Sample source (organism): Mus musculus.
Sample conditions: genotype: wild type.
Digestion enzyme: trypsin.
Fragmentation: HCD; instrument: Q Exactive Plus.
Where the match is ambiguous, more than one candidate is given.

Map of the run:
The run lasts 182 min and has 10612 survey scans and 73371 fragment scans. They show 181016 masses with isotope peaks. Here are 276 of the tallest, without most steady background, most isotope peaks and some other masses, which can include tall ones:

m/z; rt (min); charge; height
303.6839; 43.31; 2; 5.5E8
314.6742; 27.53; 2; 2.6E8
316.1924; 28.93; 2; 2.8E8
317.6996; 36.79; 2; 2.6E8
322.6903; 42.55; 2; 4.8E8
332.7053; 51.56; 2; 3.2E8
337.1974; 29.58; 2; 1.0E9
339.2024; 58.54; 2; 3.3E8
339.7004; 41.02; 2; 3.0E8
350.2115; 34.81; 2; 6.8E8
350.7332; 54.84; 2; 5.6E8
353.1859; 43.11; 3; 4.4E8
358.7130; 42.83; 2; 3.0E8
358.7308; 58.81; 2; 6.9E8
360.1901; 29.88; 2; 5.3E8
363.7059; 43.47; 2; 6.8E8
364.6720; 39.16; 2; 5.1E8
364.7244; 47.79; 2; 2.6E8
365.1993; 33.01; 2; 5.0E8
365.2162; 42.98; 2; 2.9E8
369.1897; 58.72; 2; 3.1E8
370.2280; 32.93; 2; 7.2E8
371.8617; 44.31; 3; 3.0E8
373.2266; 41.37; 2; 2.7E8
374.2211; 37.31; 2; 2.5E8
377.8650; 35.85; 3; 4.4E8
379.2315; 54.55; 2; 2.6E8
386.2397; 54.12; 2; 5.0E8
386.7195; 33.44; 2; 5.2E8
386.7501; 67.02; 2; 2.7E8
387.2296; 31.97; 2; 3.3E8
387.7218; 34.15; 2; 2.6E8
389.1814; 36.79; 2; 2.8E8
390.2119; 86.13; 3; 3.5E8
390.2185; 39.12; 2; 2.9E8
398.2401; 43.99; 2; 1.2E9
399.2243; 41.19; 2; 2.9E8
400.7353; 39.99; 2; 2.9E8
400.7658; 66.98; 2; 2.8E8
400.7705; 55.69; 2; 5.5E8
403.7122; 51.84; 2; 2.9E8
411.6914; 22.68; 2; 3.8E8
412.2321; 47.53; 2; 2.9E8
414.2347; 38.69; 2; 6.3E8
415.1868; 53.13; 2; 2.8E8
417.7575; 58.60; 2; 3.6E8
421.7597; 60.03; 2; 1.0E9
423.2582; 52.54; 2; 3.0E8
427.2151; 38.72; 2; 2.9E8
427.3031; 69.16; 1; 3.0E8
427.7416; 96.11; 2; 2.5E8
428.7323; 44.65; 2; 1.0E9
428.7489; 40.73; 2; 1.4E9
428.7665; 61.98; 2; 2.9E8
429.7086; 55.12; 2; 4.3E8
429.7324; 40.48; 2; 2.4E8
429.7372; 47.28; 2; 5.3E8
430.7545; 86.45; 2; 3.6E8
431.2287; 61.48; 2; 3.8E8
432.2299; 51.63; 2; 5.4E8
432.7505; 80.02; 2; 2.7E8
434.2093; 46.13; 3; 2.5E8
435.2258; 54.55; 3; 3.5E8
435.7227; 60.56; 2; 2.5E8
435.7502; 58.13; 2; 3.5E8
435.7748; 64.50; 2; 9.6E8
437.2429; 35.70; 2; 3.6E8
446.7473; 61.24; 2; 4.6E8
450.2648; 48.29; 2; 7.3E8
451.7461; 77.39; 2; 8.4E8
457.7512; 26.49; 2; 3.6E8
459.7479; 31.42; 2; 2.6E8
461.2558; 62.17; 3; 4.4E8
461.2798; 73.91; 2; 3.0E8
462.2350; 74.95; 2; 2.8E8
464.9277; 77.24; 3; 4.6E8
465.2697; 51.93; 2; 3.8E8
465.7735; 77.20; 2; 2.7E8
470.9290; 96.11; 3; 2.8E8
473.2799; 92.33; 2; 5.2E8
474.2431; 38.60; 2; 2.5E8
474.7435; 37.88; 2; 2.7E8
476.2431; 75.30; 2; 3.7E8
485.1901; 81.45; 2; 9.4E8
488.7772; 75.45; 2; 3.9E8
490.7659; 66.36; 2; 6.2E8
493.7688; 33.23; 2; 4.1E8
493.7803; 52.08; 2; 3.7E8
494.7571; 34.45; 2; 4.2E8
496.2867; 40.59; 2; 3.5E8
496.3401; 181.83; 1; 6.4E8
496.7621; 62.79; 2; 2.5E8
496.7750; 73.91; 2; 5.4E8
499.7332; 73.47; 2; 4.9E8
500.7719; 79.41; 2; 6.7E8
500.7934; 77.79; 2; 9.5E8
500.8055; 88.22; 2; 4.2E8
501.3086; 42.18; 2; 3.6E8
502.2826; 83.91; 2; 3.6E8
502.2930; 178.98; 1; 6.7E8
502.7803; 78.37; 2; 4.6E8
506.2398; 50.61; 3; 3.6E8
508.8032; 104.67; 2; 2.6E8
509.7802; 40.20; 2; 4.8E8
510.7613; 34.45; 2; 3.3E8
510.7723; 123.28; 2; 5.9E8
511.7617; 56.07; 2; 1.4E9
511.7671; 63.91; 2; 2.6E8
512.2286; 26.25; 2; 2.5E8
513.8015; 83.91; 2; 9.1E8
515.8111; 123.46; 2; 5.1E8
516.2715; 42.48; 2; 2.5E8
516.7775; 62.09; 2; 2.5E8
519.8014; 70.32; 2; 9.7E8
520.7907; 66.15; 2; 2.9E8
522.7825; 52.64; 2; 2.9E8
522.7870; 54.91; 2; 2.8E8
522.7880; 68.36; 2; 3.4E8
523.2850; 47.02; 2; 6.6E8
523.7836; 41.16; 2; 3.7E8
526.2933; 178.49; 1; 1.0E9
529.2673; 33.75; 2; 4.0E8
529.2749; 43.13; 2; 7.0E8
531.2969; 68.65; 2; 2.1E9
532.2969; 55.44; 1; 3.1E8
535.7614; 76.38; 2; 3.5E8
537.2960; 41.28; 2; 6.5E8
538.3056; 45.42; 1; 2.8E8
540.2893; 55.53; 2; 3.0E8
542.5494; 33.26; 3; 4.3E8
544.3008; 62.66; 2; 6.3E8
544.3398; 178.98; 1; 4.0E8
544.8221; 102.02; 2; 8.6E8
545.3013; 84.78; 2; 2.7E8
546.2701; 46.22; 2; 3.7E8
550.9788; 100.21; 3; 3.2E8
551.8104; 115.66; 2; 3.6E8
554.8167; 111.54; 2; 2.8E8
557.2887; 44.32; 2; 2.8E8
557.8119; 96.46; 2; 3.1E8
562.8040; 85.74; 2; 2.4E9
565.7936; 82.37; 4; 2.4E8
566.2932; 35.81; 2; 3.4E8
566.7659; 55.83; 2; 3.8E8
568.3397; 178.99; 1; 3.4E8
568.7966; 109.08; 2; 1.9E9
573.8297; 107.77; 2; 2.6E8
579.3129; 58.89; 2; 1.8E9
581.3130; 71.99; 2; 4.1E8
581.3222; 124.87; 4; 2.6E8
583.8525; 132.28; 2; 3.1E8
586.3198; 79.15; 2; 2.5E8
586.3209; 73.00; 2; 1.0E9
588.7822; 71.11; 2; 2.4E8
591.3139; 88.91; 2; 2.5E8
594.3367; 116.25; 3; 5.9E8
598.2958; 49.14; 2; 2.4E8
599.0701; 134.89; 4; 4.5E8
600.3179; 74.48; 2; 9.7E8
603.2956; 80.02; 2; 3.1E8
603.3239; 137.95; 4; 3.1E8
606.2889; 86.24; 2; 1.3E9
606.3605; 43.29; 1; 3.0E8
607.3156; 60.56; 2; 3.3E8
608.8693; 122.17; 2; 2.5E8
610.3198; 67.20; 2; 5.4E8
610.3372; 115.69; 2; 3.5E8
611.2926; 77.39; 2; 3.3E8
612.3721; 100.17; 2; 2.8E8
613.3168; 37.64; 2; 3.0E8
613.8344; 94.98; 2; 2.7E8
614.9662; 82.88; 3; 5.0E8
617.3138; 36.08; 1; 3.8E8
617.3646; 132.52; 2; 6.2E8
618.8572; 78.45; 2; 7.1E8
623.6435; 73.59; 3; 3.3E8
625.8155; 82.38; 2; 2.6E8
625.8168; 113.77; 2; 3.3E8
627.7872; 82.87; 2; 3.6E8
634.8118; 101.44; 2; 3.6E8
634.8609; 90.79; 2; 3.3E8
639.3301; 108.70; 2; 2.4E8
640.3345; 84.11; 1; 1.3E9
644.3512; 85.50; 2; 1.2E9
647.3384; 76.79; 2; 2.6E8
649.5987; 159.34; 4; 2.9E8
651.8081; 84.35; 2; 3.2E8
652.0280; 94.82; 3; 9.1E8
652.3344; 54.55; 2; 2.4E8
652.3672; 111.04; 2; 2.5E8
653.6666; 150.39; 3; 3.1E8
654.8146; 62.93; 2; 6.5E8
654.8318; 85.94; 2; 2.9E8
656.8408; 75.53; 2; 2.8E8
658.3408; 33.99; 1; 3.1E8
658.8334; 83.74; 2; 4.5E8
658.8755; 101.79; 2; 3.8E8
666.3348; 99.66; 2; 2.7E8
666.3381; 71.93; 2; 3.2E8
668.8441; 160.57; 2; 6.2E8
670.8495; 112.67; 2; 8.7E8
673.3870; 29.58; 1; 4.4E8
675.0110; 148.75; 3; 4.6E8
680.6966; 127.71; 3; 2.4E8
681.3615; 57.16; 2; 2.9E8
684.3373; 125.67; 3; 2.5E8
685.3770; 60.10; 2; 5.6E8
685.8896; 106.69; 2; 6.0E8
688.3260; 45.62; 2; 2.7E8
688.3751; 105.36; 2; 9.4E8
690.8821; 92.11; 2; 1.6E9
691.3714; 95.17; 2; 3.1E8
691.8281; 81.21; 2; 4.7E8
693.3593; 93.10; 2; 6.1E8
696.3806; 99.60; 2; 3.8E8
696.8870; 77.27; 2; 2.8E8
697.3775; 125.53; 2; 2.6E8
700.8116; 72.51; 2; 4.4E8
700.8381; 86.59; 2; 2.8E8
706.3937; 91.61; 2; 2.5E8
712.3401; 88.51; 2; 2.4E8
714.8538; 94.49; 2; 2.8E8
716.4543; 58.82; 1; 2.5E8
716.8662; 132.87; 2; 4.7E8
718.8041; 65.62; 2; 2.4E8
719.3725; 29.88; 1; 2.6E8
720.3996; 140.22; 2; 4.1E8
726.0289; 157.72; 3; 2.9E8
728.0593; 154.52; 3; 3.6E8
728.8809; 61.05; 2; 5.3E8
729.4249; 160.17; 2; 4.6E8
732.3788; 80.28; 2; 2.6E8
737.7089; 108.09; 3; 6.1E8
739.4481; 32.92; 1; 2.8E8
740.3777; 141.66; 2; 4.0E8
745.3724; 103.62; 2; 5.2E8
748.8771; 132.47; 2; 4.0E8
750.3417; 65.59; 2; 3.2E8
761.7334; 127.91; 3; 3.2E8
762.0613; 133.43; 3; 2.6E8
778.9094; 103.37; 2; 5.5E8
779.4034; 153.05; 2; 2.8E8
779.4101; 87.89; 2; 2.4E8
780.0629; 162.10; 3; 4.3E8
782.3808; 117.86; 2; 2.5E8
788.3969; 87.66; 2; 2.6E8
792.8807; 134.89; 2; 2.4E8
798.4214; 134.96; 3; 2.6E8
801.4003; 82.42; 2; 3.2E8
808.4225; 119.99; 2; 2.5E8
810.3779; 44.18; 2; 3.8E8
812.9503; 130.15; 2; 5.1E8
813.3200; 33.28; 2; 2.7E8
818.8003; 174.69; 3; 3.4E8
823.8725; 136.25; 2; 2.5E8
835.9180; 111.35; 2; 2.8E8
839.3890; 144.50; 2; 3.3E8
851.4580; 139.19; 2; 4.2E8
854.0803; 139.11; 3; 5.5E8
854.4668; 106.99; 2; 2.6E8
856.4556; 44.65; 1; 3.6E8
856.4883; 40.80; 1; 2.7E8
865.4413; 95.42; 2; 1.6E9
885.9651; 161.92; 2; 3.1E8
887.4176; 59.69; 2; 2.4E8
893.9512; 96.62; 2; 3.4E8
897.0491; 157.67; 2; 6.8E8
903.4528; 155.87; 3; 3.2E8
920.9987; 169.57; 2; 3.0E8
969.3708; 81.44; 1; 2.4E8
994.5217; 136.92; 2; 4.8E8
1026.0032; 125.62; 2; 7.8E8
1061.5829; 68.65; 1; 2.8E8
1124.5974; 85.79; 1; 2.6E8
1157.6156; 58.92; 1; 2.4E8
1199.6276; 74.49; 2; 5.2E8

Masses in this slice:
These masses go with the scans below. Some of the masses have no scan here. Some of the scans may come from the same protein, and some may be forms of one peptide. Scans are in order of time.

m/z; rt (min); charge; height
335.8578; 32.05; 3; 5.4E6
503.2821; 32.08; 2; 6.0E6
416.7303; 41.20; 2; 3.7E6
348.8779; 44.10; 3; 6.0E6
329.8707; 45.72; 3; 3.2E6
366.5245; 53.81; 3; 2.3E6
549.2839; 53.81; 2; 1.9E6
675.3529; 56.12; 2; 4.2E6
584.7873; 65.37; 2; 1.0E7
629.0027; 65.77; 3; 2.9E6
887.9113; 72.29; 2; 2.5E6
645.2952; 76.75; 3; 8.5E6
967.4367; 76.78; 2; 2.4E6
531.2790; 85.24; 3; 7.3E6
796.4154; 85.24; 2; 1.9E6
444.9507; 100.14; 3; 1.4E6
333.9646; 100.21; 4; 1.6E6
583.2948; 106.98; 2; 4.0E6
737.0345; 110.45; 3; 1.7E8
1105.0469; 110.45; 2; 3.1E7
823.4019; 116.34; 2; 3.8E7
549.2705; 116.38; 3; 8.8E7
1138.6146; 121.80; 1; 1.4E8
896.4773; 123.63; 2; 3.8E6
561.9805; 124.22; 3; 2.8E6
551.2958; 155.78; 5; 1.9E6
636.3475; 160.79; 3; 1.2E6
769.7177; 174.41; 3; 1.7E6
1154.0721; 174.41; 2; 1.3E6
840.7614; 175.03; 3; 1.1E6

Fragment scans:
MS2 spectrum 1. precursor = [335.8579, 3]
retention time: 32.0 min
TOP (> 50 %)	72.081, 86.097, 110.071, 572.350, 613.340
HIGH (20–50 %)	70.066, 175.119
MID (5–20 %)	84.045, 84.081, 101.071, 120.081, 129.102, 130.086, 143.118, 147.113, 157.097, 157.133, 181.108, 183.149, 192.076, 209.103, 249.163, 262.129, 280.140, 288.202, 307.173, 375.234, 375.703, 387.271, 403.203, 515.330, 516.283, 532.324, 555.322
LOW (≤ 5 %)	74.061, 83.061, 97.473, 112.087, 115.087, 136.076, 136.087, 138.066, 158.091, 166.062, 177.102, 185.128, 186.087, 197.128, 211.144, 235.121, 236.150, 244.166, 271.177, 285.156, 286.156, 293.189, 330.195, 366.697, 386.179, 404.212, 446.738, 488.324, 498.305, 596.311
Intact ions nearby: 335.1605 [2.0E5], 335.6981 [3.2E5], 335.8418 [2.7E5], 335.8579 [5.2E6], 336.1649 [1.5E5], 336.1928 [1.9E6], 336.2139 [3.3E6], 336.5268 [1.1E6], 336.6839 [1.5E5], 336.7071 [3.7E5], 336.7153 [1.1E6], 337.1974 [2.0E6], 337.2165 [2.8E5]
Identified fragments: y1 +R 175.12; y3 +NN 403.20; y4 +L 516.28; y5 +P 613.34; y5(2+) 307.17; y6(2+) +H 375.70; y8(2+) +AA 446.74; b2 +LA 185.13; y1-17 158.09; y3-17 386.18; y5-17 596.31; a2 157.13; int. AH-28 181.11; int. PL-28 183.15; int. AH 209.10; int. PL 211.14; int. AAH 280.14; immonium P 70.07; immonium L/I 86.10; immonium H 110.07; immonium R-17 112.09
Best candidate: LAAHPLNNR (very strong)
Source protein: DmX-like protein 2 (Dmxl2, Q8BPN8)

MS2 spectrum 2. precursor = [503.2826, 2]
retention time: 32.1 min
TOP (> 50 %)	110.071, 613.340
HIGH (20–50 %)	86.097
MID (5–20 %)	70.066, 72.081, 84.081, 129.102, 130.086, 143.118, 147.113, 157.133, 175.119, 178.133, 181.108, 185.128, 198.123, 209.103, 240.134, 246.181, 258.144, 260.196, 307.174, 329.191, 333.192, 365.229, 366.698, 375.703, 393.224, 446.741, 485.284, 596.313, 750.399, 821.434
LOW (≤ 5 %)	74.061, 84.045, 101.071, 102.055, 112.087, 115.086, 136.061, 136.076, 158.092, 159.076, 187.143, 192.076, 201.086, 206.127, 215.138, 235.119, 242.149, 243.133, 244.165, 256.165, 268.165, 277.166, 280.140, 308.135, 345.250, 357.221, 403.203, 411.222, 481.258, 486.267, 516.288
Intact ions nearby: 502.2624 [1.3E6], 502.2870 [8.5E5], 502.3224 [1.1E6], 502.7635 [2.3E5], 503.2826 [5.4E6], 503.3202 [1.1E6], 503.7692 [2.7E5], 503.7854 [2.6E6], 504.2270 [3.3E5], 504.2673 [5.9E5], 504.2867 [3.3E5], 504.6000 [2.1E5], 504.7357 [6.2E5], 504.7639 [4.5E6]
Same neutral mass as scan 1, at another charge and at about the same time. The peaks in common include that scan's b2, y1, y3, y4, y5, y5(2+), y6(2+) and y8(2+).
Identified fragments: y1 +R 175.12; y3 +NN 403.20; y4 +L 516.29; y5 +P 613.34; y5(2+) 307.17; y6 +H 750.40; y6(2+) 375.70; y7 +A 821.43; y7(2+) 411.22; y8(2+) +A 446.74; b2 +LA 185.13; b3 +A 256.17; b4 +H 393.22; y1-17 158.09; y5-17 596.31; a2 157.13; a4 365.23; int. AH-28 181.11; int. AH 209.10; int. HP 235.12; int. AAH 280.14; immonium P 70.07; immonium L/I 86.10; immonium H 110.07; immonium R-17 112.09
Best candidate: LAAHPLNNR (very strong)
Source protein: DmX-like protein 2 (Dmxl2, Q8BPN8)

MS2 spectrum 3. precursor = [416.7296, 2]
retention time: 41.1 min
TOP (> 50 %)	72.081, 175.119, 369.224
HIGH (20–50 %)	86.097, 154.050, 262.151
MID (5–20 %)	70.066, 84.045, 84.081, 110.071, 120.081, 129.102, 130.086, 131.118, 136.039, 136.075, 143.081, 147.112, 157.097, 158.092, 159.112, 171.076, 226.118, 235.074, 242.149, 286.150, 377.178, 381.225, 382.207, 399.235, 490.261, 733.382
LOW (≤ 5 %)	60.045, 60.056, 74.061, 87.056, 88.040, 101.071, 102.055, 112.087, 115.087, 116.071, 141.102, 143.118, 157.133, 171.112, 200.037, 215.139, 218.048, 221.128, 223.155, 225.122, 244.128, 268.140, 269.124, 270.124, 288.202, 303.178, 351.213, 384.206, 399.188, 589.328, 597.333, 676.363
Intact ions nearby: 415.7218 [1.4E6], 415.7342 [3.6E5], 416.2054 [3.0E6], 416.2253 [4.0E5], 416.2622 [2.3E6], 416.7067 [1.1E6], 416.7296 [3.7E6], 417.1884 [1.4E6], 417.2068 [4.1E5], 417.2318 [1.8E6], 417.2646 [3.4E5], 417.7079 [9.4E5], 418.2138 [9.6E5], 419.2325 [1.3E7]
Identified fragments: y1 +R 175.12; y2 +S 262.15; y3 +D 377.18; y4 +L 490.26; y5 +V 589.33; y6 +S 676.36; y7 +G 733.38; b2 +VG 157.10; b3 +S 244.13; y1-17 158.09; b3-18 226.12; a2 129.10; immonium S 60.05; immonium V 72.08; immonium L/I 86.10; immonium D 88.04; immonium R-17 112.09
Best candidate: VGSVLDSR (very strong)
Source protein: DmX-like protein 2 (Dmxl2, Q8BPN8)

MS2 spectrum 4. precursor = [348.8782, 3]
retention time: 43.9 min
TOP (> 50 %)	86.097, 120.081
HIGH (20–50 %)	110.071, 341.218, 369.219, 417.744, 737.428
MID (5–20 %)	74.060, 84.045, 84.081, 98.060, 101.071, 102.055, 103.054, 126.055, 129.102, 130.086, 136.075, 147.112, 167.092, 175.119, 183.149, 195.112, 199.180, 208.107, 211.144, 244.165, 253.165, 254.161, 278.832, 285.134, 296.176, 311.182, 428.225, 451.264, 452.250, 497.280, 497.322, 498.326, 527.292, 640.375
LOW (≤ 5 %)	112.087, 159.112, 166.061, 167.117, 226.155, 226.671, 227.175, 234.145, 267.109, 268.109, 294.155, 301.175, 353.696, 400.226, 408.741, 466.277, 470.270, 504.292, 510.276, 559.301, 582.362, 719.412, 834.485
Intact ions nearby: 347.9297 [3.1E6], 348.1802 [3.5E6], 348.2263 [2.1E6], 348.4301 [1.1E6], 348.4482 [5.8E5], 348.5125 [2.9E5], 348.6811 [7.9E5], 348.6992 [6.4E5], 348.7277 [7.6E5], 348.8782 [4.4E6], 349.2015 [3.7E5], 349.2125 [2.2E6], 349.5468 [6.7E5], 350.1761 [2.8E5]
Identified fragments: y1 +K 147.11; y1(2+) 74.06; y2 +S 234.15; y3 +H[+57.0215] 428.23; y4 +V 527.29; y5 +L 640.38; y6 +P 737.43; y6(2+) 369.22; y7 +P 834.49; y7(2+) 417.74; y7(3+) 278.83; y8(3+) +P 311.18; b2 +IP 211.14; y1-18 129.10; y1-17 130.09; y6-18 719.41; y7-18(2+) 408.74; a2 183.15; int. PP-28 167.12; int. PP 195.11; int. VH[+57.0215] 294.16; int. PLVH[+57.0215] 504.29; immonium K-17 84.08; immonium L/I 86.10; immonium H 110.07
Best candidate: IPPPLVH[+57.0215]SK (strong)
Source protein: Creatine kinase U-type, mitochondrial (Ckmt1, P30275)

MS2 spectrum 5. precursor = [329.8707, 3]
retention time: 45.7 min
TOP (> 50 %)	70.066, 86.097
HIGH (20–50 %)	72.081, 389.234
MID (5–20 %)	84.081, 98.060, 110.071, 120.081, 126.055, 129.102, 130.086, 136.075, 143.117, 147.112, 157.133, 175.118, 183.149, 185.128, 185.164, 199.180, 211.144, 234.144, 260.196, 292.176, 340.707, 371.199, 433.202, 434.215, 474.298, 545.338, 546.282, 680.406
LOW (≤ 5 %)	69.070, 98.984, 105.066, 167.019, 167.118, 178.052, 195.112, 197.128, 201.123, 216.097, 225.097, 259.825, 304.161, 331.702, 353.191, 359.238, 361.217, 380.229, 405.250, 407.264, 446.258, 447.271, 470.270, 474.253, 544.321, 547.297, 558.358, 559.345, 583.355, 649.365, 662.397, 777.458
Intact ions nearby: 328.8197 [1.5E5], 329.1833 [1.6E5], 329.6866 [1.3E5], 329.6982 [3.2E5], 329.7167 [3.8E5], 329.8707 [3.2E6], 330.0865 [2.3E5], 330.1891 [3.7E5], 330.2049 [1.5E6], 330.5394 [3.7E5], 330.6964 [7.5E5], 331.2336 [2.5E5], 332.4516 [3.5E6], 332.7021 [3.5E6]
Compared with scan 4, the neutral mass is about 57.02 Da lighter. Shared peaks include that scan's b2, y1 and y2. Moved by the same mass, divided by the ion's charge: that scan's y3 to 371.20, y4 to 470.27, y5 to 583.36, y6 to 680.41, y6(2+) to 340.71.
Identified fragments: y1 +K 147.11; y2 +S 234.14; y3 +H 371.20; y4 +V 470.27; y5 +L 583.36; y6 +P 680.41; y6(2+) 340.71; y7 +P 777.46; y7(2+) 389.23; y7(3+) 259.83; y8(3+) +P 292.18; b2 +IP 211.14; b4 +PP 405.25; y1-18 129.10; y1-17 130.09; y3-18 353.19; y6-18 662.40; y6-18(2+) 331.70; y7-18(2+) 380.23; a2 183.15; int. PP-28 167.12; int. PP 195.11; int. HS 225.10; int. PPLV 407.26; int. PLVH 447.27; int. PPLVH 544.32; immonium P 70.07; immonium V 72.08; immonium K-17 84.08; immonium L/I 86.10; immonium H 110.07
Best candidate: IPPPLVHSK (very strong)
Source protein: Creatine kinase U-type, mitochondrial (Ckmt1, P30275)

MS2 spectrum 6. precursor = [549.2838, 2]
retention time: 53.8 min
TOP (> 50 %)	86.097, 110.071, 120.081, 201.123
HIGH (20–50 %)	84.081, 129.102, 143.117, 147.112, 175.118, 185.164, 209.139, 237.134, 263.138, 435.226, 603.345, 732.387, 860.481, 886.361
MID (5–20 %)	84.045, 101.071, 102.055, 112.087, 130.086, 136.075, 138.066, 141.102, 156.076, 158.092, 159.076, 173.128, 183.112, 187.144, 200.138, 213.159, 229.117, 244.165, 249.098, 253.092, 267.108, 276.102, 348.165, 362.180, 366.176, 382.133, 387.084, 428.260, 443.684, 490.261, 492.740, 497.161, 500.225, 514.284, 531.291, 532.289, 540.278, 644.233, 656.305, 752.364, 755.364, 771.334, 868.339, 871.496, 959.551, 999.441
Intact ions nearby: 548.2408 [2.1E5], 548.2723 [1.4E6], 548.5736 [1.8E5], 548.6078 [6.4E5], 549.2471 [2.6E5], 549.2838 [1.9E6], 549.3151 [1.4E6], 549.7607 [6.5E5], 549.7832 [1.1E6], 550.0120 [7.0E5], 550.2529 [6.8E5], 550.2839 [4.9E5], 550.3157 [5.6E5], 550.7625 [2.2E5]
Identified fragments: y1 +R 175.12; y4 +SLD 490.26; y5 +L 603.35; y6 +E 732.39; y7(2+) +H 435.23; y8(2+) +D 492.74; b2 +LD 229.12; b3 +H 366.18; y1-17 158.09; a2 201.12; p-18(2+) 540.28; int. DHE 382.13; immonium E-18 84.05; immonium L/I 86.10; immonium E 102.06; immonium H 110.07; immonium R-17 112.09
Best candidate: LDHELSLDR (very strong)
Source protein: DmX-like protein 2 (Dmxl2, Q8BPN8)

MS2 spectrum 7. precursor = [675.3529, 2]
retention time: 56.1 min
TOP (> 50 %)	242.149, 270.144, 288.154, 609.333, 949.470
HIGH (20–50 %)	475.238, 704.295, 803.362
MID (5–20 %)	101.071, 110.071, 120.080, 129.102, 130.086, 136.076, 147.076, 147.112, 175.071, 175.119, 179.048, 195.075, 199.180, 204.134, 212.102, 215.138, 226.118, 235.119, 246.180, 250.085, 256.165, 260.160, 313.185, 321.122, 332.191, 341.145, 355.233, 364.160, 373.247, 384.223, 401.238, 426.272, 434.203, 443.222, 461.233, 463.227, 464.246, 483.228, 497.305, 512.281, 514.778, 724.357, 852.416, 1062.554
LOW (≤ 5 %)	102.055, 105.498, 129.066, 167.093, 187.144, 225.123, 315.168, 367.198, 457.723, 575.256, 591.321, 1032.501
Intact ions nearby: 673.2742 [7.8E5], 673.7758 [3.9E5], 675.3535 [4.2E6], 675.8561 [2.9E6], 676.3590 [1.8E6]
Identified fragments: y1 +K 147.11; y2 +V 246.18; y4 +HE 512.28; y5 +P 609.33; y6 +D 724.36; y7 +Q 852.42; y8 +P 949.47; y8(2+) 475.24; y9 +I 1062.55; b2 +SS 175.07; b3 +I 288.15; b4 +I 401.24; y1-18 129.10; y1-17 130.09; y5-18 591.32; b3-18 270.14; a2 147.08; a3 260.16; int. PQ 226.12; int. PH 235.12; int. PQD 341.15; int. PHE 364.16; int. PHEV 463.23; int. PQDPH 575.26; int. PQDPHE 704.30; immonium Q 101.07; immonium E 102.06; immonium H 110.07
Best candidate: SSIIPQDPHEVK (strong)
Source protein: DmX-like protein 2 (Dmxl2, Q8BPN8)

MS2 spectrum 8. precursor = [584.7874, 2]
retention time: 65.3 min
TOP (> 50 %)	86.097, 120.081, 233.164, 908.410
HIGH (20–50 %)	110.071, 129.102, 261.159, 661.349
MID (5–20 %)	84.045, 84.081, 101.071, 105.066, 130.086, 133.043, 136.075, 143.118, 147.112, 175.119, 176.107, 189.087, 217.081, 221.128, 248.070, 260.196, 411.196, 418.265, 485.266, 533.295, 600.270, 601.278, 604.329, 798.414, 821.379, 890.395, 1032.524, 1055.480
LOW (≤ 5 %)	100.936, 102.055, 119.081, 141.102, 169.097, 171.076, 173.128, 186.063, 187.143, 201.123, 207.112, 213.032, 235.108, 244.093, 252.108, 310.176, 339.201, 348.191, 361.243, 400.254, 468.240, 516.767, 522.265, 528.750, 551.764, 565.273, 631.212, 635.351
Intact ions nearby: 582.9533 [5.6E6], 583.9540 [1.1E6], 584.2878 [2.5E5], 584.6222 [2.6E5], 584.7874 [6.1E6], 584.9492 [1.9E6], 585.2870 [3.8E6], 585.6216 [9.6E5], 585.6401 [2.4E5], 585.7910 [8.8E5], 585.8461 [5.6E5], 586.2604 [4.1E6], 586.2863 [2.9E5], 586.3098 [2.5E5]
Identified fragments: y1 +K 147.11; y2 +L 260.20; y3 +T 361.24; y4 +G 418.27; y5 +D 533.30; y6 +A 604.33; y7 +G 661.35; y8 +C[+57.0215] 821.38; y8(2+) 411.20; y9 +S 908.41; y10 +F 1055.48; b2 +LF 261.16; b3 +S 348.19; y1-18 129.10; y1-17 130.09; y4-18 400.25; y9-18 890.40; a2 233.16; int. FS-28 207.11; int. FS 235.11; int. GAD 244.09; int. SC[+57.0215] 248.07; immonium K-17 84.08; immonium L/I 86.10; immonium F 120.08; immonium C(cam) 133.04
Best candidate: LFSC[+57.0215]GADGTLK (very strong)
Source protein: DmX-like protein 2 (Dmxl2, Q8BPN8)

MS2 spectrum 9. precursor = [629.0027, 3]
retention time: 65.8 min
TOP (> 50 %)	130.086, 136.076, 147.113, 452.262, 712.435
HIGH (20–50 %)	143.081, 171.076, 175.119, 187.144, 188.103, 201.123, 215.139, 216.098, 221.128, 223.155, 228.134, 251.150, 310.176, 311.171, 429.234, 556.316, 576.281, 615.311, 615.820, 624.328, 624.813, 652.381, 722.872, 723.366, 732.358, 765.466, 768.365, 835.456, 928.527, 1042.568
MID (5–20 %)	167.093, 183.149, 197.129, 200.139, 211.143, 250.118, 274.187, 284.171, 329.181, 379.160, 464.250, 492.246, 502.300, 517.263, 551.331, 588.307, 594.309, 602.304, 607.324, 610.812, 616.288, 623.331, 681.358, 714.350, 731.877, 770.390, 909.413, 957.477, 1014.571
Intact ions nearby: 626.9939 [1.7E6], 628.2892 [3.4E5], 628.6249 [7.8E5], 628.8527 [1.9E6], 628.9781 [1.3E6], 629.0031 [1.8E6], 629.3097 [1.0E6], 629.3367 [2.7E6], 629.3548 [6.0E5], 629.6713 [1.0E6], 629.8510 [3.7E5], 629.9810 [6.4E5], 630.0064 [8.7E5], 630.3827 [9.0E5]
Identified fragments: y1 +K 147.11; y2 +Y 310.18; y7 928.53; y14(2+) 835.46; b2 +NT 216.10; b9 957.48; b11(2+) +PH[+57.0215] 624.81; b12(2+) +L 681.36; b13(2+) +T 731.88; y1-17 130.09; y9-17(2+) 556.32; b11-17(2+) 616.29; b13-18(2+) 722.87; b13-17(2+) 723.37; a2 188.10; p-17(3+) 623.33; immonium Y 136.08
Best candidate: NTSSNRPLSPH[+57.0215]LTIYK (weak)
Source protein: Succinate dehydrogenase cytochrome b560 subunit, mitochondrial (Sdhc, Q9CZB0), if the peptide is right

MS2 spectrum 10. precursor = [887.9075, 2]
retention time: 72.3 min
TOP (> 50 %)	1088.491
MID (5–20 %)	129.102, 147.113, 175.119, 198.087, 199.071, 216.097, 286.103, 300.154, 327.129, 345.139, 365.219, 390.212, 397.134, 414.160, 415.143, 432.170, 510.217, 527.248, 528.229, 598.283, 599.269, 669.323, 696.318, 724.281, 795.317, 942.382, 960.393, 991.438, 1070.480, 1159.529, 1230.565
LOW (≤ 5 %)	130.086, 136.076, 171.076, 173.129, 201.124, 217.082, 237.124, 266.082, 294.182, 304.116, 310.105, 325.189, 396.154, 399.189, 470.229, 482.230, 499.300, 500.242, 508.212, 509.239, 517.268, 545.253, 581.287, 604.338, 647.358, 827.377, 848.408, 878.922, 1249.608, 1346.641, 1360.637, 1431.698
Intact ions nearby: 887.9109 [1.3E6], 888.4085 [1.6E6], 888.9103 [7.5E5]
Identified fragments: y1 +K 147.11; y4 +DMD 508.21; y6 +SE 724.28; y7 +A 795.32; y9 +PV 991.44; y10 +P 1088.49; y11 +A 1159.53; y12 +A 1230.57; b2 +QS 216.10; b3 +E 345.14; b4 +S 432.17; b5 +I 545.25; y1-18 129.10; y1-17 130.09; y10-18 1070.48; b2-18 198.09; b2-17 199.07; b3-18 327.13; b4-18 414.16; b4-17 415.14; b5-18 527.25; b5-17 528.23; b6-18 598.28; b6-17 599.27; b7-18 669.32; b13-18 1249.61; int. SI-28 173.13; int. SI 201.12; int. SE 217.08; int. SES-18 286.10; int. PPV 294.18; int. SES 304.12; int. APPV 365.22
Best candidate: QSESIAAPPVASEDMDK (strong)
Source protein: DmX-like protein 2 (Dmxl2, Q8BPN8)

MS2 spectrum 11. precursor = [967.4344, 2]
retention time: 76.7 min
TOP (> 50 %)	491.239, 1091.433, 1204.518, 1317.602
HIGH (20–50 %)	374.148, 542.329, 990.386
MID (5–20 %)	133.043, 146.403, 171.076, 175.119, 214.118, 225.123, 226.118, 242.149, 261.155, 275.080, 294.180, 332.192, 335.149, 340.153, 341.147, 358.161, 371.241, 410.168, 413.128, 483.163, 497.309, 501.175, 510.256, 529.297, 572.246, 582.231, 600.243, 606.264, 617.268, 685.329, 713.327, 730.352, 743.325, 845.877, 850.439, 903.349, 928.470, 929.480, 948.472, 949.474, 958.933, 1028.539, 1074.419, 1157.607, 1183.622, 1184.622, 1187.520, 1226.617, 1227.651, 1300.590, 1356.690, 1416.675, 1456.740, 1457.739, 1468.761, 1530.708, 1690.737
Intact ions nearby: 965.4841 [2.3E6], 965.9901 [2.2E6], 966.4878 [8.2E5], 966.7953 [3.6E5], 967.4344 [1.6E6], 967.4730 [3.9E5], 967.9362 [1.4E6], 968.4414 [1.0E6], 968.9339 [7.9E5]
Identified fragments: y1 +R 175.12; y2 +C[+57.0215] 335.15; y4 +GV 491.24; y5 +D 606.26; y6 +H 743.33; y7 +C[+57.0215] 903.35; y8 +S 990.39; y9 +T 1091.43; y10 +L 1204.52; y11 +L 1317.60; y12 +V 1416.68; y13 +N 1530.71; y14 +C[+57.0215] 1690.74; y14(2+) 845.88; b6 617.27; b7 +L 730.35; b3-18 226.12; b5-17 501.18; b6-17 600.24; b7-17 713.33; int. NV 214.12; int. C[+57.0215]N 275.08; int. VC[+57.0215]N 374.15; immonium C(cam) 133.04
Best candidate: GSVC[+57.0215]NVLLTSC[+57.0215]HDGVC[+57.0215]R (very strong)
Source protein: DmX-like protein 2 (Dmxl2, Q8BPN8)

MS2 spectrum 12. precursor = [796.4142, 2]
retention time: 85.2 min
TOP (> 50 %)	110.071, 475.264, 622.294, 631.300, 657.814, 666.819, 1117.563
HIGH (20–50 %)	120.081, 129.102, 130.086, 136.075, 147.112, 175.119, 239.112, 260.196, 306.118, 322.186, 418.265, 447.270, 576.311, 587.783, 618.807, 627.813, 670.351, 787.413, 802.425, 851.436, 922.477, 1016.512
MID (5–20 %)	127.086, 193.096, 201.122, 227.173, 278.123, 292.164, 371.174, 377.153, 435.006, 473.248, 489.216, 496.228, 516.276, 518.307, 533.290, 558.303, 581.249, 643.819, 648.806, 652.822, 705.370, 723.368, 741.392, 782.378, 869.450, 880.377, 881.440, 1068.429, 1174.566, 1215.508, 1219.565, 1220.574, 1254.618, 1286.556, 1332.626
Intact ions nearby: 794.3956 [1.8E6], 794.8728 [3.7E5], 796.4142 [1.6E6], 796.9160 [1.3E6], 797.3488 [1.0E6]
Identified fragments: y1 +K 147.11; y2 +I 260.20; y4 +SA 418.27; y5 +D 533.29; y6 +H 670.35; y7 +A 741.39; y8 +Q 869.45; y9 +F 1016.51; y10 +T 1117.56; y11 +H 1254.62; y11(2+) 627.81; b4 475.26; b5 +T 576.31; b7 +FQ 851.44; b8 +A 922.48; b10 +HD 1174.57; b10(2+) 587.78; b11(2+) +S 631.30; b12 +A 1332.63; b12(2+) 666.82; b13(2+) +I 723.37; y1-18 129.10; y1-17 130.09; y11-18(2+) 618.81; b5-18 558.30; b6-18 705.37; b11-18(2+) 622.29; b12-18(2+) 657.81; a4 447.27; p-18(2+) 787.41; int. LI 227.17; int. HT 239.11; immonium H 110.07; immonium F 120.08
Best candidate: [-17.0265]-QLIHTFQAHDSAIK (very strong)
Source protein: DmX-like protein 2 (Dmxl2, Q8BPN8)

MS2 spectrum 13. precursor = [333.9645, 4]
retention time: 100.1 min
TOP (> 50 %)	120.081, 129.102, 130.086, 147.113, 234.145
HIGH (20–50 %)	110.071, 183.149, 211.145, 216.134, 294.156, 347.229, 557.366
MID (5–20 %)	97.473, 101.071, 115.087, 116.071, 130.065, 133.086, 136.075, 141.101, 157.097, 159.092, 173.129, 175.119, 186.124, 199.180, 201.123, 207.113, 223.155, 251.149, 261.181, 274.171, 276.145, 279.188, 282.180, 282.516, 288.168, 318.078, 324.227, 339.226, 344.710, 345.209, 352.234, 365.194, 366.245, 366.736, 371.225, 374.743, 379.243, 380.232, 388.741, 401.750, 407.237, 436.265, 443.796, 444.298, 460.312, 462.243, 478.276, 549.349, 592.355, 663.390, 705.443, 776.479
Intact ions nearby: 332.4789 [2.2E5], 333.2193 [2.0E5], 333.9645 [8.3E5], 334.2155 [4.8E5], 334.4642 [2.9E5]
Identified fragments: y1 +K 147.11; y2 +S 234.15; y3 +L 347.23; y4 +L 460.31; y5 +P 557.37; y5(2+) 279.19; b4 365.19; b5 +I 478.28; b6 +K[+57.0215] 663.39; b7 +L 776.48; b7(2+) 388.74; y1-18 129.10; y1-17 130.09; y2-18 216.13; b7-17(2+) 380.23; a2 101.07; int. GV 157.10; int. LS-28 173.13; int. LP-28 183.15; int. LS 201.12; int. LP 211.15; int. HI-28 223.16; int. HI 251.15; int. GVH 294.16; int. LPL 324.23; int. GVHI 407.24; int. HIK[+57.0215] 436.27; int. HIK[+57.0215]L 549.35; immonium H 110.07
Best candidate: AGVHIK[+57.0215]LPLLSK (moderate) or [+57.0215]-AGVHIKLPLLSK (very weak)
Source protein: Creatine kinase U-type, mitochondrial (Ckmt1, P30275)

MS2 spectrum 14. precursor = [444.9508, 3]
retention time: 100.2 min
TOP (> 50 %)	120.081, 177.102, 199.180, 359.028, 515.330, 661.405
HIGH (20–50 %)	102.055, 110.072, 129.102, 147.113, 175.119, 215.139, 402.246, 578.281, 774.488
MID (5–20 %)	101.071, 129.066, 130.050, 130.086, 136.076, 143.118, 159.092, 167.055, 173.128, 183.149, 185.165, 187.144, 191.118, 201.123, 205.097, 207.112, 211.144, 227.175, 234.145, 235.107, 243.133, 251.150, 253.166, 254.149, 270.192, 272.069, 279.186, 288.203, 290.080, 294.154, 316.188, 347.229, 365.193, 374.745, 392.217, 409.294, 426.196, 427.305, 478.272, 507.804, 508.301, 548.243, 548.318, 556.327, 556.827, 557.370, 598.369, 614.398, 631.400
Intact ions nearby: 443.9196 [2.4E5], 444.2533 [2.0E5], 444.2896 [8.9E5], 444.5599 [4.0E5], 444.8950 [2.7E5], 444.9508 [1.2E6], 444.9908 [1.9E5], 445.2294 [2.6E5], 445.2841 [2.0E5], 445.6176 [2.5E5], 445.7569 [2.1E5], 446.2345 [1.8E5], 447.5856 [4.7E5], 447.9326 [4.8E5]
Identified fragments: y1 +K 147.11; y2 +S 234.15; y3 +L 347.23; y5 +PL 557.37; y5(2+) 279.19; y11(2+) 631.40; b2 +AG 129.07; b4 +VH 365.19; b5 +I 478.27; y1-18 129.10; y1-17 130.09; a2 101.07; immonium H 110.07
Best candidate: AGVHIK[+57.0215]LPLLSK (weak)
Source protein: Creatine kinase U-type, mitochondrial (Ckmt1, P30275), if the peptide is right

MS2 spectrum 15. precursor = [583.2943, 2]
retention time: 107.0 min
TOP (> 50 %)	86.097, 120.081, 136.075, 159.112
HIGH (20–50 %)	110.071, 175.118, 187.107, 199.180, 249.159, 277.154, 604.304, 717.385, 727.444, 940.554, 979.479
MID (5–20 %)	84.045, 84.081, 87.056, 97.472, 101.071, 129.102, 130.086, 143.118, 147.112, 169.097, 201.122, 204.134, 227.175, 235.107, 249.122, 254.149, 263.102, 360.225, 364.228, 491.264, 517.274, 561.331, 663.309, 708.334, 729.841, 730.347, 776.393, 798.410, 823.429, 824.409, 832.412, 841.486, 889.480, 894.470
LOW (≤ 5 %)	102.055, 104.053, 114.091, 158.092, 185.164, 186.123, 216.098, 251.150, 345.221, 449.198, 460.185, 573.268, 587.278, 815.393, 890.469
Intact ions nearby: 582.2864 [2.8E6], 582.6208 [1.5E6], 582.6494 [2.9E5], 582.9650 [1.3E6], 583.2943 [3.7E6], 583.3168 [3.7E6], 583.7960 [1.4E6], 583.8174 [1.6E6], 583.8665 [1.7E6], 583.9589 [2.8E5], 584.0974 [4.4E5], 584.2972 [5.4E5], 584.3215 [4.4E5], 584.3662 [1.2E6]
Identified fragments: y1 +R 175.12; y4 +NLD 517.27; y5 +S 604.30; y6 +I 717.39; y7 +D 832.41; y8 +F 979.48; b2 +SV 187.11; b4 +FD 449.20; y1-17 158.09; y5-17 587.28; y7-17 815.39; b2-18 169.10; a2 159.11; int. IS 201.12; int. FD-28 235.11; int. FD 263.10; immonium L/I 86.10; immonium N 87.06; immonium F 120.08
Best candidate: SVFDISNLDR (very strong)
Source protein: Creatine kinase U-type, mitochondrial (Ckmt1, P30275)

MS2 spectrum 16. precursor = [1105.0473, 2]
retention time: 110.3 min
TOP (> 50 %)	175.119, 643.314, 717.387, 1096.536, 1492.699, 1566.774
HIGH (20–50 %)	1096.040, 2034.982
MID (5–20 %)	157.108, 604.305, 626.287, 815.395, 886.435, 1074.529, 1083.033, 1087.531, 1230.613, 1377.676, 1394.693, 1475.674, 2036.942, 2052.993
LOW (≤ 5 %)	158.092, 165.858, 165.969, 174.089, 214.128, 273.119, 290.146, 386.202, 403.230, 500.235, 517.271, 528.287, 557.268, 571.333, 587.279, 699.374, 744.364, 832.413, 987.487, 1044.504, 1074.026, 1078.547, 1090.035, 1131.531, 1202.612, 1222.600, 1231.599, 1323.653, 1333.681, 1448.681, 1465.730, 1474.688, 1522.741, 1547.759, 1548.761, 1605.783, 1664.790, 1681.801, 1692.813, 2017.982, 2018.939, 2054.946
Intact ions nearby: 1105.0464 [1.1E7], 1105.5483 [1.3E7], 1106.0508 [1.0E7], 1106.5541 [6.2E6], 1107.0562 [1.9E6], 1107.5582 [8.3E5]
Relative to scan 15, this peptide measures about 1043.51 Da heavier. Recurring here: that scan's y1, y4, y5, y6 and y7. Shifted by that mass: scan 15's b2 to 1230.61 (b14 here), b4 to 1492.70 (b16 here).
Identified fragments: y1 +R 175.12; y2 +D 290.15; y3 +L 403.23; y4 +N 517.27; y5 +S 604.31; y6 +I 717.39; y7 +D 832.41; y9 +VF 1078.55; y11 +GS 1222.60; y12 +T 1323.65; y13 +A 1394.69; y14 +A 1465.73; y15 +T 1566.77; y16 +D 1681.80; y21 2052.99; b2 +RG 214.13; b6 528.29; b7 +D 643.31; b8 +T 744.36; b9 +A 815.40; b10 +A 886.44; b11 +T 987.49; b12 +G 1044.50; b13 +S 1131.53; b14 +V 1230.61; b15 +F 1377.68; b16 +D 1492.70; b17 +I 1605.78; b18 +S 1692.81; b21 +NLD 2034.98; y1-18 157.11; y1-17 158.09; y2-17 273.12; y3-17 386.20; y5-17 587.28; y6-18 699.37; y15-18 1548.76; y16-17 1664.79; b7-17 626.29; b13-18(2+) 557.27; b16-18 1474.69; b16-17 1475.67; a14 1202.61; p-18(2+) 1096.04; p-17(2+) 1096.54
Best candidate: RGTGGVDTAATGSVFDISNLDR (very strong)
Source protein: Creatine kinase U-type, mitochondrial (Ckmt1, P30275)

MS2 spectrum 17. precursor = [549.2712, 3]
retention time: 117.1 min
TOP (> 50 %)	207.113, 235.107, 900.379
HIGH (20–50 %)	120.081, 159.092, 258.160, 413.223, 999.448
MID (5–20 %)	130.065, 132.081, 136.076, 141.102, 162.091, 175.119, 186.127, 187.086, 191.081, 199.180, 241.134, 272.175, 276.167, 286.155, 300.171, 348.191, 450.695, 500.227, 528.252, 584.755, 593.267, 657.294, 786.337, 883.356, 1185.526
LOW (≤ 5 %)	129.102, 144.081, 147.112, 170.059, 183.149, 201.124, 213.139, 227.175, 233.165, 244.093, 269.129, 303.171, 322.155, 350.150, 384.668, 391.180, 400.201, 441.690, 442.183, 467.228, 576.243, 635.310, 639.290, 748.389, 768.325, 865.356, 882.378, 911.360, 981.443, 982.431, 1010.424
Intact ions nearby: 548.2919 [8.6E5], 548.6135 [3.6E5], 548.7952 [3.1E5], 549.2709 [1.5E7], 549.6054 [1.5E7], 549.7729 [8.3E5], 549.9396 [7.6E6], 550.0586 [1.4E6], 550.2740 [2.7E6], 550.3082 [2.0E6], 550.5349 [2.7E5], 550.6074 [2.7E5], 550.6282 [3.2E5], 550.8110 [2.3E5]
Identified fragments: y1 +R 175.12; y2 +T 276.17; y3 +H 413.22; y4 +D 528.25; y5 +E 657.29; y6 +E 786.34; y7 +N 900.38; y7(2+) 450.70; y8 +V 999.45; y8(2+) 500.23; y9 +W 1185.53; y9(2+) 593.27; b2 +SF 235.11; b3 +L 348.19; y5-18 639.29; y6-18 768.33; y6-18(2+) 384.67; y7-18 882.38; y7-17 883.36; y7-18(2+) 441.69; y7-17(2+) 442.18; y8-18 981.44; y9-17(2+) 584.76; int. LI-28 199.18; int. LI 227.18; int. NE 244.09; int. WV-28 258.16; int. IW-28 272.18; int. WV 286.16; int. IW 300.17; immonium F 120.08; immonium W 159.09
Best candidate: SFLIWVNEEDHTR (very strong)
Source protein: Creatine kinase U-type, mitochondrial (Ckmt1, P30275)

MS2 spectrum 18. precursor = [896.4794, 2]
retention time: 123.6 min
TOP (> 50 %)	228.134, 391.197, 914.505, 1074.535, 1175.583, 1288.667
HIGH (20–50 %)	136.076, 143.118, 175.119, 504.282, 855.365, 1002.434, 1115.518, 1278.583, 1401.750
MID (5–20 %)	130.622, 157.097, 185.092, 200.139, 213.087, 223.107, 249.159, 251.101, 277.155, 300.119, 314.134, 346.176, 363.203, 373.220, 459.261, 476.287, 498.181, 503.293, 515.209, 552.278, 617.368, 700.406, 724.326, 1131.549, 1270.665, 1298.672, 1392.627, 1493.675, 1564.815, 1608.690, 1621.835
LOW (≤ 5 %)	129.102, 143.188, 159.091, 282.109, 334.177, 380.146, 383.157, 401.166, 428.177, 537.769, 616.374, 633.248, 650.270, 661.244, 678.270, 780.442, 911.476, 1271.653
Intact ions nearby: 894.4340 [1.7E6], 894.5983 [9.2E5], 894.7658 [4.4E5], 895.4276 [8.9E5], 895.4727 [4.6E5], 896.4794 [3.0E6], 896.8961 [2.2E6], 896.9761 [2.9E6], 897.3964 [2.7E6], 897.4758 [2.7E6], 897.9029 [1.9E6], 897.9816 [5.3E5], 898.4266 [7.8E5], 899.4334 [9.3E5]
Identified fragments: y1 +R 175.12; y5 503.29; y6 +L 616.37; y9 +PSN 914.51; y10 +C[+57.0215] 1074.54; y10(2+) 537.77; y11 +T 1175.58; y12 +L 1288.67; y13 +I 1401.75; y14 +Y 1564.82; y15 +G 1621.84; b2 +[+57.0215]-LG 228.13; b3 +Y 391.20; b4 +I 504.28; b5 +L 617.37; y12-18 1270.67; b6-18 700.41; b11-18 1271.65; a1 143.12; a2 200.14; a3 363.20; a4 476.29; int. PS-28 157.10; int. PS 185.09; int. YI-28 249.16; int. YI 277.16; int. GYI 334.18; immonium Y 136.08
Best candidate: [+57.0215]-LGYILTC[+57.0215]PSNLGTGLR (strong)
Source protein: Creatine kinase U-type, mitochondrial (Ckmt1, P30275) (or a close relative)

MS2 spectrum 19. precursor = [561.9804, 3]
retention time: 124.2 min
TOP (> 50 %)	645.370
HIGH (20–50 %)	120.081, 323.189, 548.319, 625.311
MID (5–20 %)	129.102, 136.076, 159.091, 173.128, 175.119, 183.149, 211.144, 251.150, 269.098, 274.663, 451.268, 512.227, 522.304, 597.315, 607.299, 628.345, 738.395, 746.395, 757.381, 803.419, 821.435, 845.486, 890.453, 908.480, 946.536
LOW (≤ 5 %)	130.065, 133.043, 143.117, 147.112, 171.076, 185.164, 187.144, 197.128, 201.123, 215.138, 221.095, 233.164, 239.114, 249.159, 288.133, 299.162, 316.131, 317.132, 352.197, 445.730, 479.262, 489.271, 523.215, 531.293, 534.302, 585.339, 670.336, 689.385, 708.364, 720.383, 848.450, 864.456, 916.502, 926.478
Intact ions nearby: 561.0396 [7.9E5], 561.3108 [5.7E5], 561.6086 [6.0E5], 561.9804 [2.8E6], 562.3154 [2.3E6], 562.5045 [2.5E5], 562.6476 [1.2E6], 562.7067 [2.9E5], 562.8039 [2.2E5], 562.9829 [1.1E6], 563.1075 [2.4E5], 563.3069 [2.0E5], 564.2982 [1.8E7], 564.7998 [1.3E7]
Identified fragments: y1 +R 175.12; y3 +LY 451.27; y4 +P 548.32; y4(2+) 274.66; y5 +P 645.37; y5(2+) 323.19; y7 +SL 845.49; y8 +T 946.54; b2 +LH 251.15; b3 +T 352.20; b4 +C[+57.0215] 512.23; b5 +L 625.31; b6 +L 738.40; b8 +TS 926.48; y4-17 531.29; y5-17 628.35; b5-18 607.30; b6-18 720.38; b7-18 821.44; a5 597.32; int. SL-28 173.13; int. LP-28 183.15; int. LT-28 187.14; int. LT-18 197.13; int. SL 201.12; int. LP 211.14; int. LT 215.14; int. HT 239.11; immonium C(cam) 133.04; immonium Y 136.08
Best candidate: LHTC[+57.0215]LLTSLPPLYR (very strong)
Source protein: DmX-like protein 2 (Dmxl2, Q8BPN8)

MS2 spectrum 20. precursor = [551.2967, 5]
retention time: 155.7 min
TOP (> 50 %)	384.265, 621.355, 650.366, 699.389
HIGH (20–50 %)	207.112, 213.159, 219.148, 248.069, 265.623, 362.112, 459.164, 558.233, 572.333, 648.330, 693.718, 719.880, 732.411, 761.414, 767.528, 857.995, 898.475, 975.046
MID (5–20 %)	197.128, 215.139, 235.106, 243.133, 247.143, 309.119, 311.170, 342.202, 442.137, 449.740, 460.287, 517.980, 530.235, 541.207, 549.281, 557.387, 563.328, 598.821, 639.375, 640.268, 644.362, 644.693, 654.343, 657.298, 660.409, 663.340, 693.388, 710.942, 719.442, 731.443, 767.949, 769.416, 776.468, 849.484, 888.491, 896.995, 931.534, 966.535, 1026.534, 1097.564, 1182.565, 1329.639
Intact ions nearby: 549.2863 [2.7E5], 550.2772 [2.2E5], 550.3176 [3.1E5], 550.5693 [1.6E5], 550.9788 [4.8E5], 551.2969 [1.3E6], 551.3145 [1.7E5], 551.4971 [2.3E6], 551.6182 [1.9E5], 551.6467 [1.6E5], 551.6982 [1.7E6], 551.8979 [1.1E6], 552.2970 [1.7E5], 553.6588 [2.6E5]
Identified fragments: y4 557.39; y6 +PL 767.53; y6(2+) 384.27; y11(2+) 719.44; y12(2+) +N 776.47; y12(3+) 517.98; y13(2+) +Y 858.00; y13(3+) 572.33; y14(2+) +F 931.53; y14(3+) 621.36; y15(2+) +S 975.05; y15(3+) 650.37; y16(3+) +F 699.39; y17(3+) +V 732.41; b2 +SC[+57.0215] 248.07; b3 +N 362.11; b4 +P 459.16; b5 +V 558.23; b6 +V 657.30; y12-17(2+) 767.95; y13-17(2+) 849.48; y15-17(2+) 966.54; b4-17 442.14; b5-17 541.21; b6-17 640.27; a5 530.24; int. PV 197.13; int. FS-28 207.11; int. VF-28 219.15; int. FS 235.11; int. VF 247.14; int. NPV 311.17
Best candidate: SC[+57.0215]NPVVFSFYNYLRTHPLLIRR (very strong)
Source protein: DmX-like protein 2 (Dmxl2, Q8BPN8)

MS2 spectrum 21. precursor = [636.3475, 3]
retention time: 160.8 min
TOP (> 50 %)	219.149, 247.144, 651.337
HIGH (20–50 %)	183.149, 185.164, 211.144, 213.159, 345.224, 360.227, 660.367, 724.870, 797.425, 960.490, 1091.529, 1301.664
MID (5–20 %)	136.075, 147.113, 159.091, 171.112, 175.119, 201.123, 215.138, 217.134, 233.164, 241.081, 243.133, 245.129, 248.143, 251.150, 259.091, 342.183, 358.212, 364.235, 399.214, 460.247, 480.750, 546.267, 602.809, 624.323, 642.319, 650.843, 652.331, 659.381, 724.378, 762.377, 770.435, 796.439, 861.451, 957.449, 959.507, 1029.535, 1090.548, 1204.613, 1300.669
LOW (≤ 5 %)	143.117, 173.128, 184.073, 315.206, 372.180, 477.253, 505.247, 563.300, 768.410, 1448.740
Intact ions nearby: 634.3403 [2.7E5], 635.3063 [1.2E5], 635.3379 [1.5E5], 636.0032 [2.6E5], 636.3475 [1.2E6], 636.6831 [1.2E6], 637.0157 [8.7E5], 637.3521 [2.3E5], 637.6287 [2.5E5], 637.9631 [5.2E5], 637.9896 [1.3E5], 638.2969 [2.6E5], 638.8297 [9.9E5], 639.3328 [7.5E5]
Identified fragments: y1 +R 175.12; y3 +GI 345.22; y4 +N[+0.9840] 460.25; y6 +SL 660.37; y7 +H 797.43; y7(2+) 399.21; y8 +Y 960.49; y8(2+) 480.75; y9 +M 1091.53; y9(2+) 546.27; y10 +L 1204.61; y10(2+) 602.81; y11 +P 1301.66; y11(2+) 651.34; y12 +F 1448.74; y12(2+) 724.87; b2 +FV 247.14; b3 +L 360.23; a2 219.15; int. GI-28 143.12; int. GI 171.11; int. SL-28 173.13; int. PL-28 183.15; int. VL-28 185.16; int. SL 201.12; int. PL 211.14; int. VL 213.16; int. FP-28 217.13; int. FP 245.13; int. PLM 342.18; int. FPL 358.21; int. PLMY 505.25; immonium Y 136.08
Best candidate: FVLVFPLMYHSLN[+0.9840]GIR (very strong)
Source protein: Succinate dehydrogenase cytochrome b560 subunit, mitochondrial (Sdhc, Q9CZB0)

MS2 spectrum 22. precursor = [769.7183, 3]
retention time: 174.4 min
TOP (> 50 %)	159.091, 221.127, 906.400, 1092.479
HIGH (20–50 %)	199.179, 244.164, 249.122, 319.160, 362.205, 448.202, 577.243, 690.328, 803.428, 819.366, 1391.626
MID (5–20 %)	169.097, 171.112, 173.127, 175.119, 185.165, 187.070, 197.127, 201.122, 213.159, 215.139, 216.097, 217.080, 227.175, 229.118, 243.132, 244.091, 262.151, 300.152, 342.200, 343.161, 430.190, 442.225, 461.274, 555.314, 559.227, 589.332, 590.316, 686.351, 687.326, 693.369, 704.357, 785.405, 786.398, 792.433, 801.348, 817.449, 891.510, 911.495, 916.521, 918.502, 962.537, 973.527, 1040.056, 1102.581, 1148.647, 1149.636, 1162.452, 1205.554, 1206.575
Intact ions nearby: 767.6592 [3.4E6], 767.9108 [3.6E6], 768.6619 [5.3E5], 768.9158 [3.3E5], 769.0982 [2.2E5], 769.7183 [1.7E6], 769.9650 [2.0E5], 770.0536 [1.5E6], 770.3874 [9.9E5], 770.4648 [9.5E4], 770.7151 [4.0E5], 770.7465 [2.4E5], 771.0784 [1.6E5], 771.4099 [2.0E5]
Identified fragments: y3 +GDK 319.16; y4 +E 448.20; y5 +E 577.24; y6 +L 690.33; y7 +E 819.37; y8 +S 906.40; y9 +W 1092.48; y10 +I 1205.55; y12 +GE 1391.63; b2 +TF 249.12; b3 +L 362.21; b4 +V 461.27; b5 +E 590.32; b6 +N 704.36; b7 +V 803.43; b9 +IG 973.53; b10 +E 1102.58; y4-18 430.19; b6-18 686.35; b6-17 687.33; b7-17 786.40; a2 221.13; int. IG 171.11; int. LV-28 185.17; int. GE 187.07; int. VE-28 201.12; int. LV 213.16; int. EI-28 215.14; int. EN-28 216.10; int. SE 217.08; int. VE 229.12; int. EI 243.13; int. EN 244.09; int. IGE 300.15; int. LVE 342.20; int. VEN 343.16; int. VENV 442.23; immonium W 159.09
Best candidate: TFLVENVIGEIWSELEEGDK (very strong)
Source protein: Heat shock 70 kDa protein 12A (Hspa12a, Q8K0U4)

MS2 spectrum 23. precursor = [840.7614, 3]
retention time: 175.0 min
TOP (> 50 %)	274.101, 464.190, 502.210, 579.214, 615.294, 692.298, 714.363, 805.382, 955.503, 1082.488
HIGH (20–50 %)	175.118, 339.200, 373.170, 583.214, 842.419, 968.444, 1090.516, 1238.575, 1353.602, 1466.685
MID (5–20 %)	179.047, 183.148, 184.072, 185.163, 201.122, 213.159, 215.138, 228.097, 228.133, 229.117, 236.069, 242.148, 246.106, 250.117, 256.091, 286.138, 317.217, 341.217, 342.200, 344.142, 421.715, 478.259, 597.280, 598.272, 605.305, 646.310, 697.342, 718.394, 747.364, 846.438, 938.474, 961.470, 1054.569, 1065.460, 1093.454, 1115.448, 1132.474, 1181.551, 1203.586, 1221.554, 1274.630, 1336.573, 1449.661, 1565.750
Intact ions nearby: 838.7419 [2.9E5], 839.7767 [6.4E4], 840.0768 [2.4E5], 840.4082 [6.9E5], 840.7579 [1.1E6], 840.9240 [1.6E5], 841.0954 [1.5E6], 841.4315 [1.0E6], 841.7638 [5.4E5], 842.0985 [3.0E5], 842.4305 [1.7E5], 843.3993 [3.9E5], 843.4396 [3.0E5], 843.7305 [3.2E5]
Identified fragments: y1 +R 175.12; y3 +C[+57.0215]E 464.19; y4 +D 579.21; y5 +I 692.30; y6 +L 805.38; y7 +Y 968.44; y8 +N 1082.49; y9 +V 1181.55; y10 +G 1238.58; y11 +D 1353.60; y12 +I 1466.69; y13 +V 1565.75; b2 +[+57.0215]-SE 274.10; b3 +V 373.17; b4 +E 502.21; b5 +L 615.29; b6 +V 714.36; b7 +Q 842.42; b8 +L 955.50; b9 +V 1054.57; y8-17 1065.46; y10-17 1221.55; y11-17 1336.57; y12-17 1449.66; b2-18 256.09; b5-18 597.28; b8-17 938.47; a2 246.11; int. LV-28 185.16; int. EV-28 201.12; int. LV 213.16; int. VQ 228.13; int. EV 229.12; int. QL 242.15; int. IDG 286.14; int. LVQ 341.22; int. VEL 342.20
Best candidate: [+57.0215]-SEVELVQLVIDGVNYLIDC[+57.0215]ER (very weak) or SE[+57.0215]VELVQLVIDGVNYLIDC[+57.0215]ER (very weak)
Source protein: Creatine kinase U-type, mitochondrial (Ckmt1, P30275), if the peptide is right

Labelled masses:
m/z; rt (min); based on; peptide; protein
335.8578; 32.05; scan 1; LAAHPLNNR; Dmxl2
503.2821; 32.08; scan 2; LAAHPLNNR; Dmxl2
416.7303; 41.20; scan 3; VGSVLDSR; Dmxl2
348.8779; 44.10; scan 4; IPPPLVH[+57.0215]SK; Ckmt1
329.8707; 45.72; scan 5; IPPPLVHSK; Ckmt1
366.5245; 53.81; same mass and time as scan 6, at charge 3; LDHELSLDR; Dmxl2
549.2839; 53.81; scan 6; LDHELSLDR; Dmxl2
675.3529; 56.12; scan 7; SSIIPQDPHEVK; Dmxl2
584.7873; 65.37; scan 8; LFSC[+57.0215]GADGTLK; Dmxl2
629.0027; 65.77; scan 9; NTSSNRPLSPH[+57.0215]LTIYK (only a guess); Sdhc, if the peptide is right
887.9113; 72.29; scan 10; QSESIAAPPVASEDMDK; Dmxl2
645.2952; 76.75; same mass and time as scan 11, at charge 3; GSVC[+57.0215]NVLLTSC[+57.0215]HDGVC[+57.0215]R; Dmxl2
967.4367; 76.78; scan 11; GSVC[+57.0215]NVLLTSC[+57.0215]HDGVC[+57.0215]R; Dmxl2
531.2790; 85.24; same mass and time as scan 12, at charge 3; [-17.0265]-QLIHTFQAHDSAIK; Dmxl2
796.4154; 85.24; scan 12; [-17.0265]-QLIHTFQAHDSAIK; Dmxl2
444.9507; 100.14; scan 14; AGVHIK[+57.0215]LPLLSK (only a guess); Ckmt1, if the peptide is right
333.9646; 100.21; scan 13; AGVHIK[+57.0215]LPLLSK (site uncertain); Ckmt1
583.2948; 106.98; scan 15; SVFDISNLDR; Ckmt1
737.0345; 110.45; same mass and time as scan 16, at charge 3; RGTGGVDTAATGSVFDISNLDR; Ckmt1
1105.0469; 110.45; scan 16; RGTGGVDTAATGSVFDISNLDR; Ckmt1
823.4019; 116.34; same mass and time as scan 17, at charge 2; SFLIWVNEEDHTR; Ckmt1
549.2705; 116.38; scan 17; SFLIWVNEEDHTR; Ckmt1
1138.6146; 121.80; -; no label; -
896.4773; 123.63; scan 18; [+57.0215]-LGYILTC[+57.0215]PSNLGTGLR; Ckmt1 (or a close relative)
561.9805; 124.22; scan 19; LHTC[+57.0215]LLTSLPPLYR; Dmxl2
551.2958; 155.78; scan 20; SC[+57.0215]NPVVFSFYNYLRTHPLLIRR; Dmxl2
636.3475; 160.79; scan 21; FVLVFPLMYHSLN[+0.9840]GIR; Sdhc
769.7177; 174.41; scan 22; TFLVENVIGEIWSELEEGDK; Hspa12a
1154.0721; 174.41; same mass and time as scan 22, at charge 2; TFLVENVIGEIWSELEEGDK; Hspa12a
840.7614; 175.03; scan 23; [+57.0215]-SEVELVQLVIDGVNYLIDC[+57.0215]ER (only a guess); Ckmt1, if the peptide is right

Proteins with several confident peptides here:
- Scans 1, 2, 3, 6, 7, 8, 10, 11, 12, 19 and 20: 10 peptides of DmX-like protein 2 (Dmxl2, Q8BPN8). These scans cover residues 205-216, 250-266, 446-454, 1132-1139, 1574-1587, 1831-1852, 2366-2374, 2393-2409, 2929-2942 and 3004-3014 of its 3032 residues.
- Scans 4, 5, 13, 15, 16, 17 and 18: 6 peptides of Creatine kinase U-type, mitochondrial (Ckmt1, P30275). These scans cover residues 258-270, 311-338, 354-375 and 409-417 of its 418 residues. 1 of the peptides could also come from a close relative. Scans 14 and 23 may belong here too.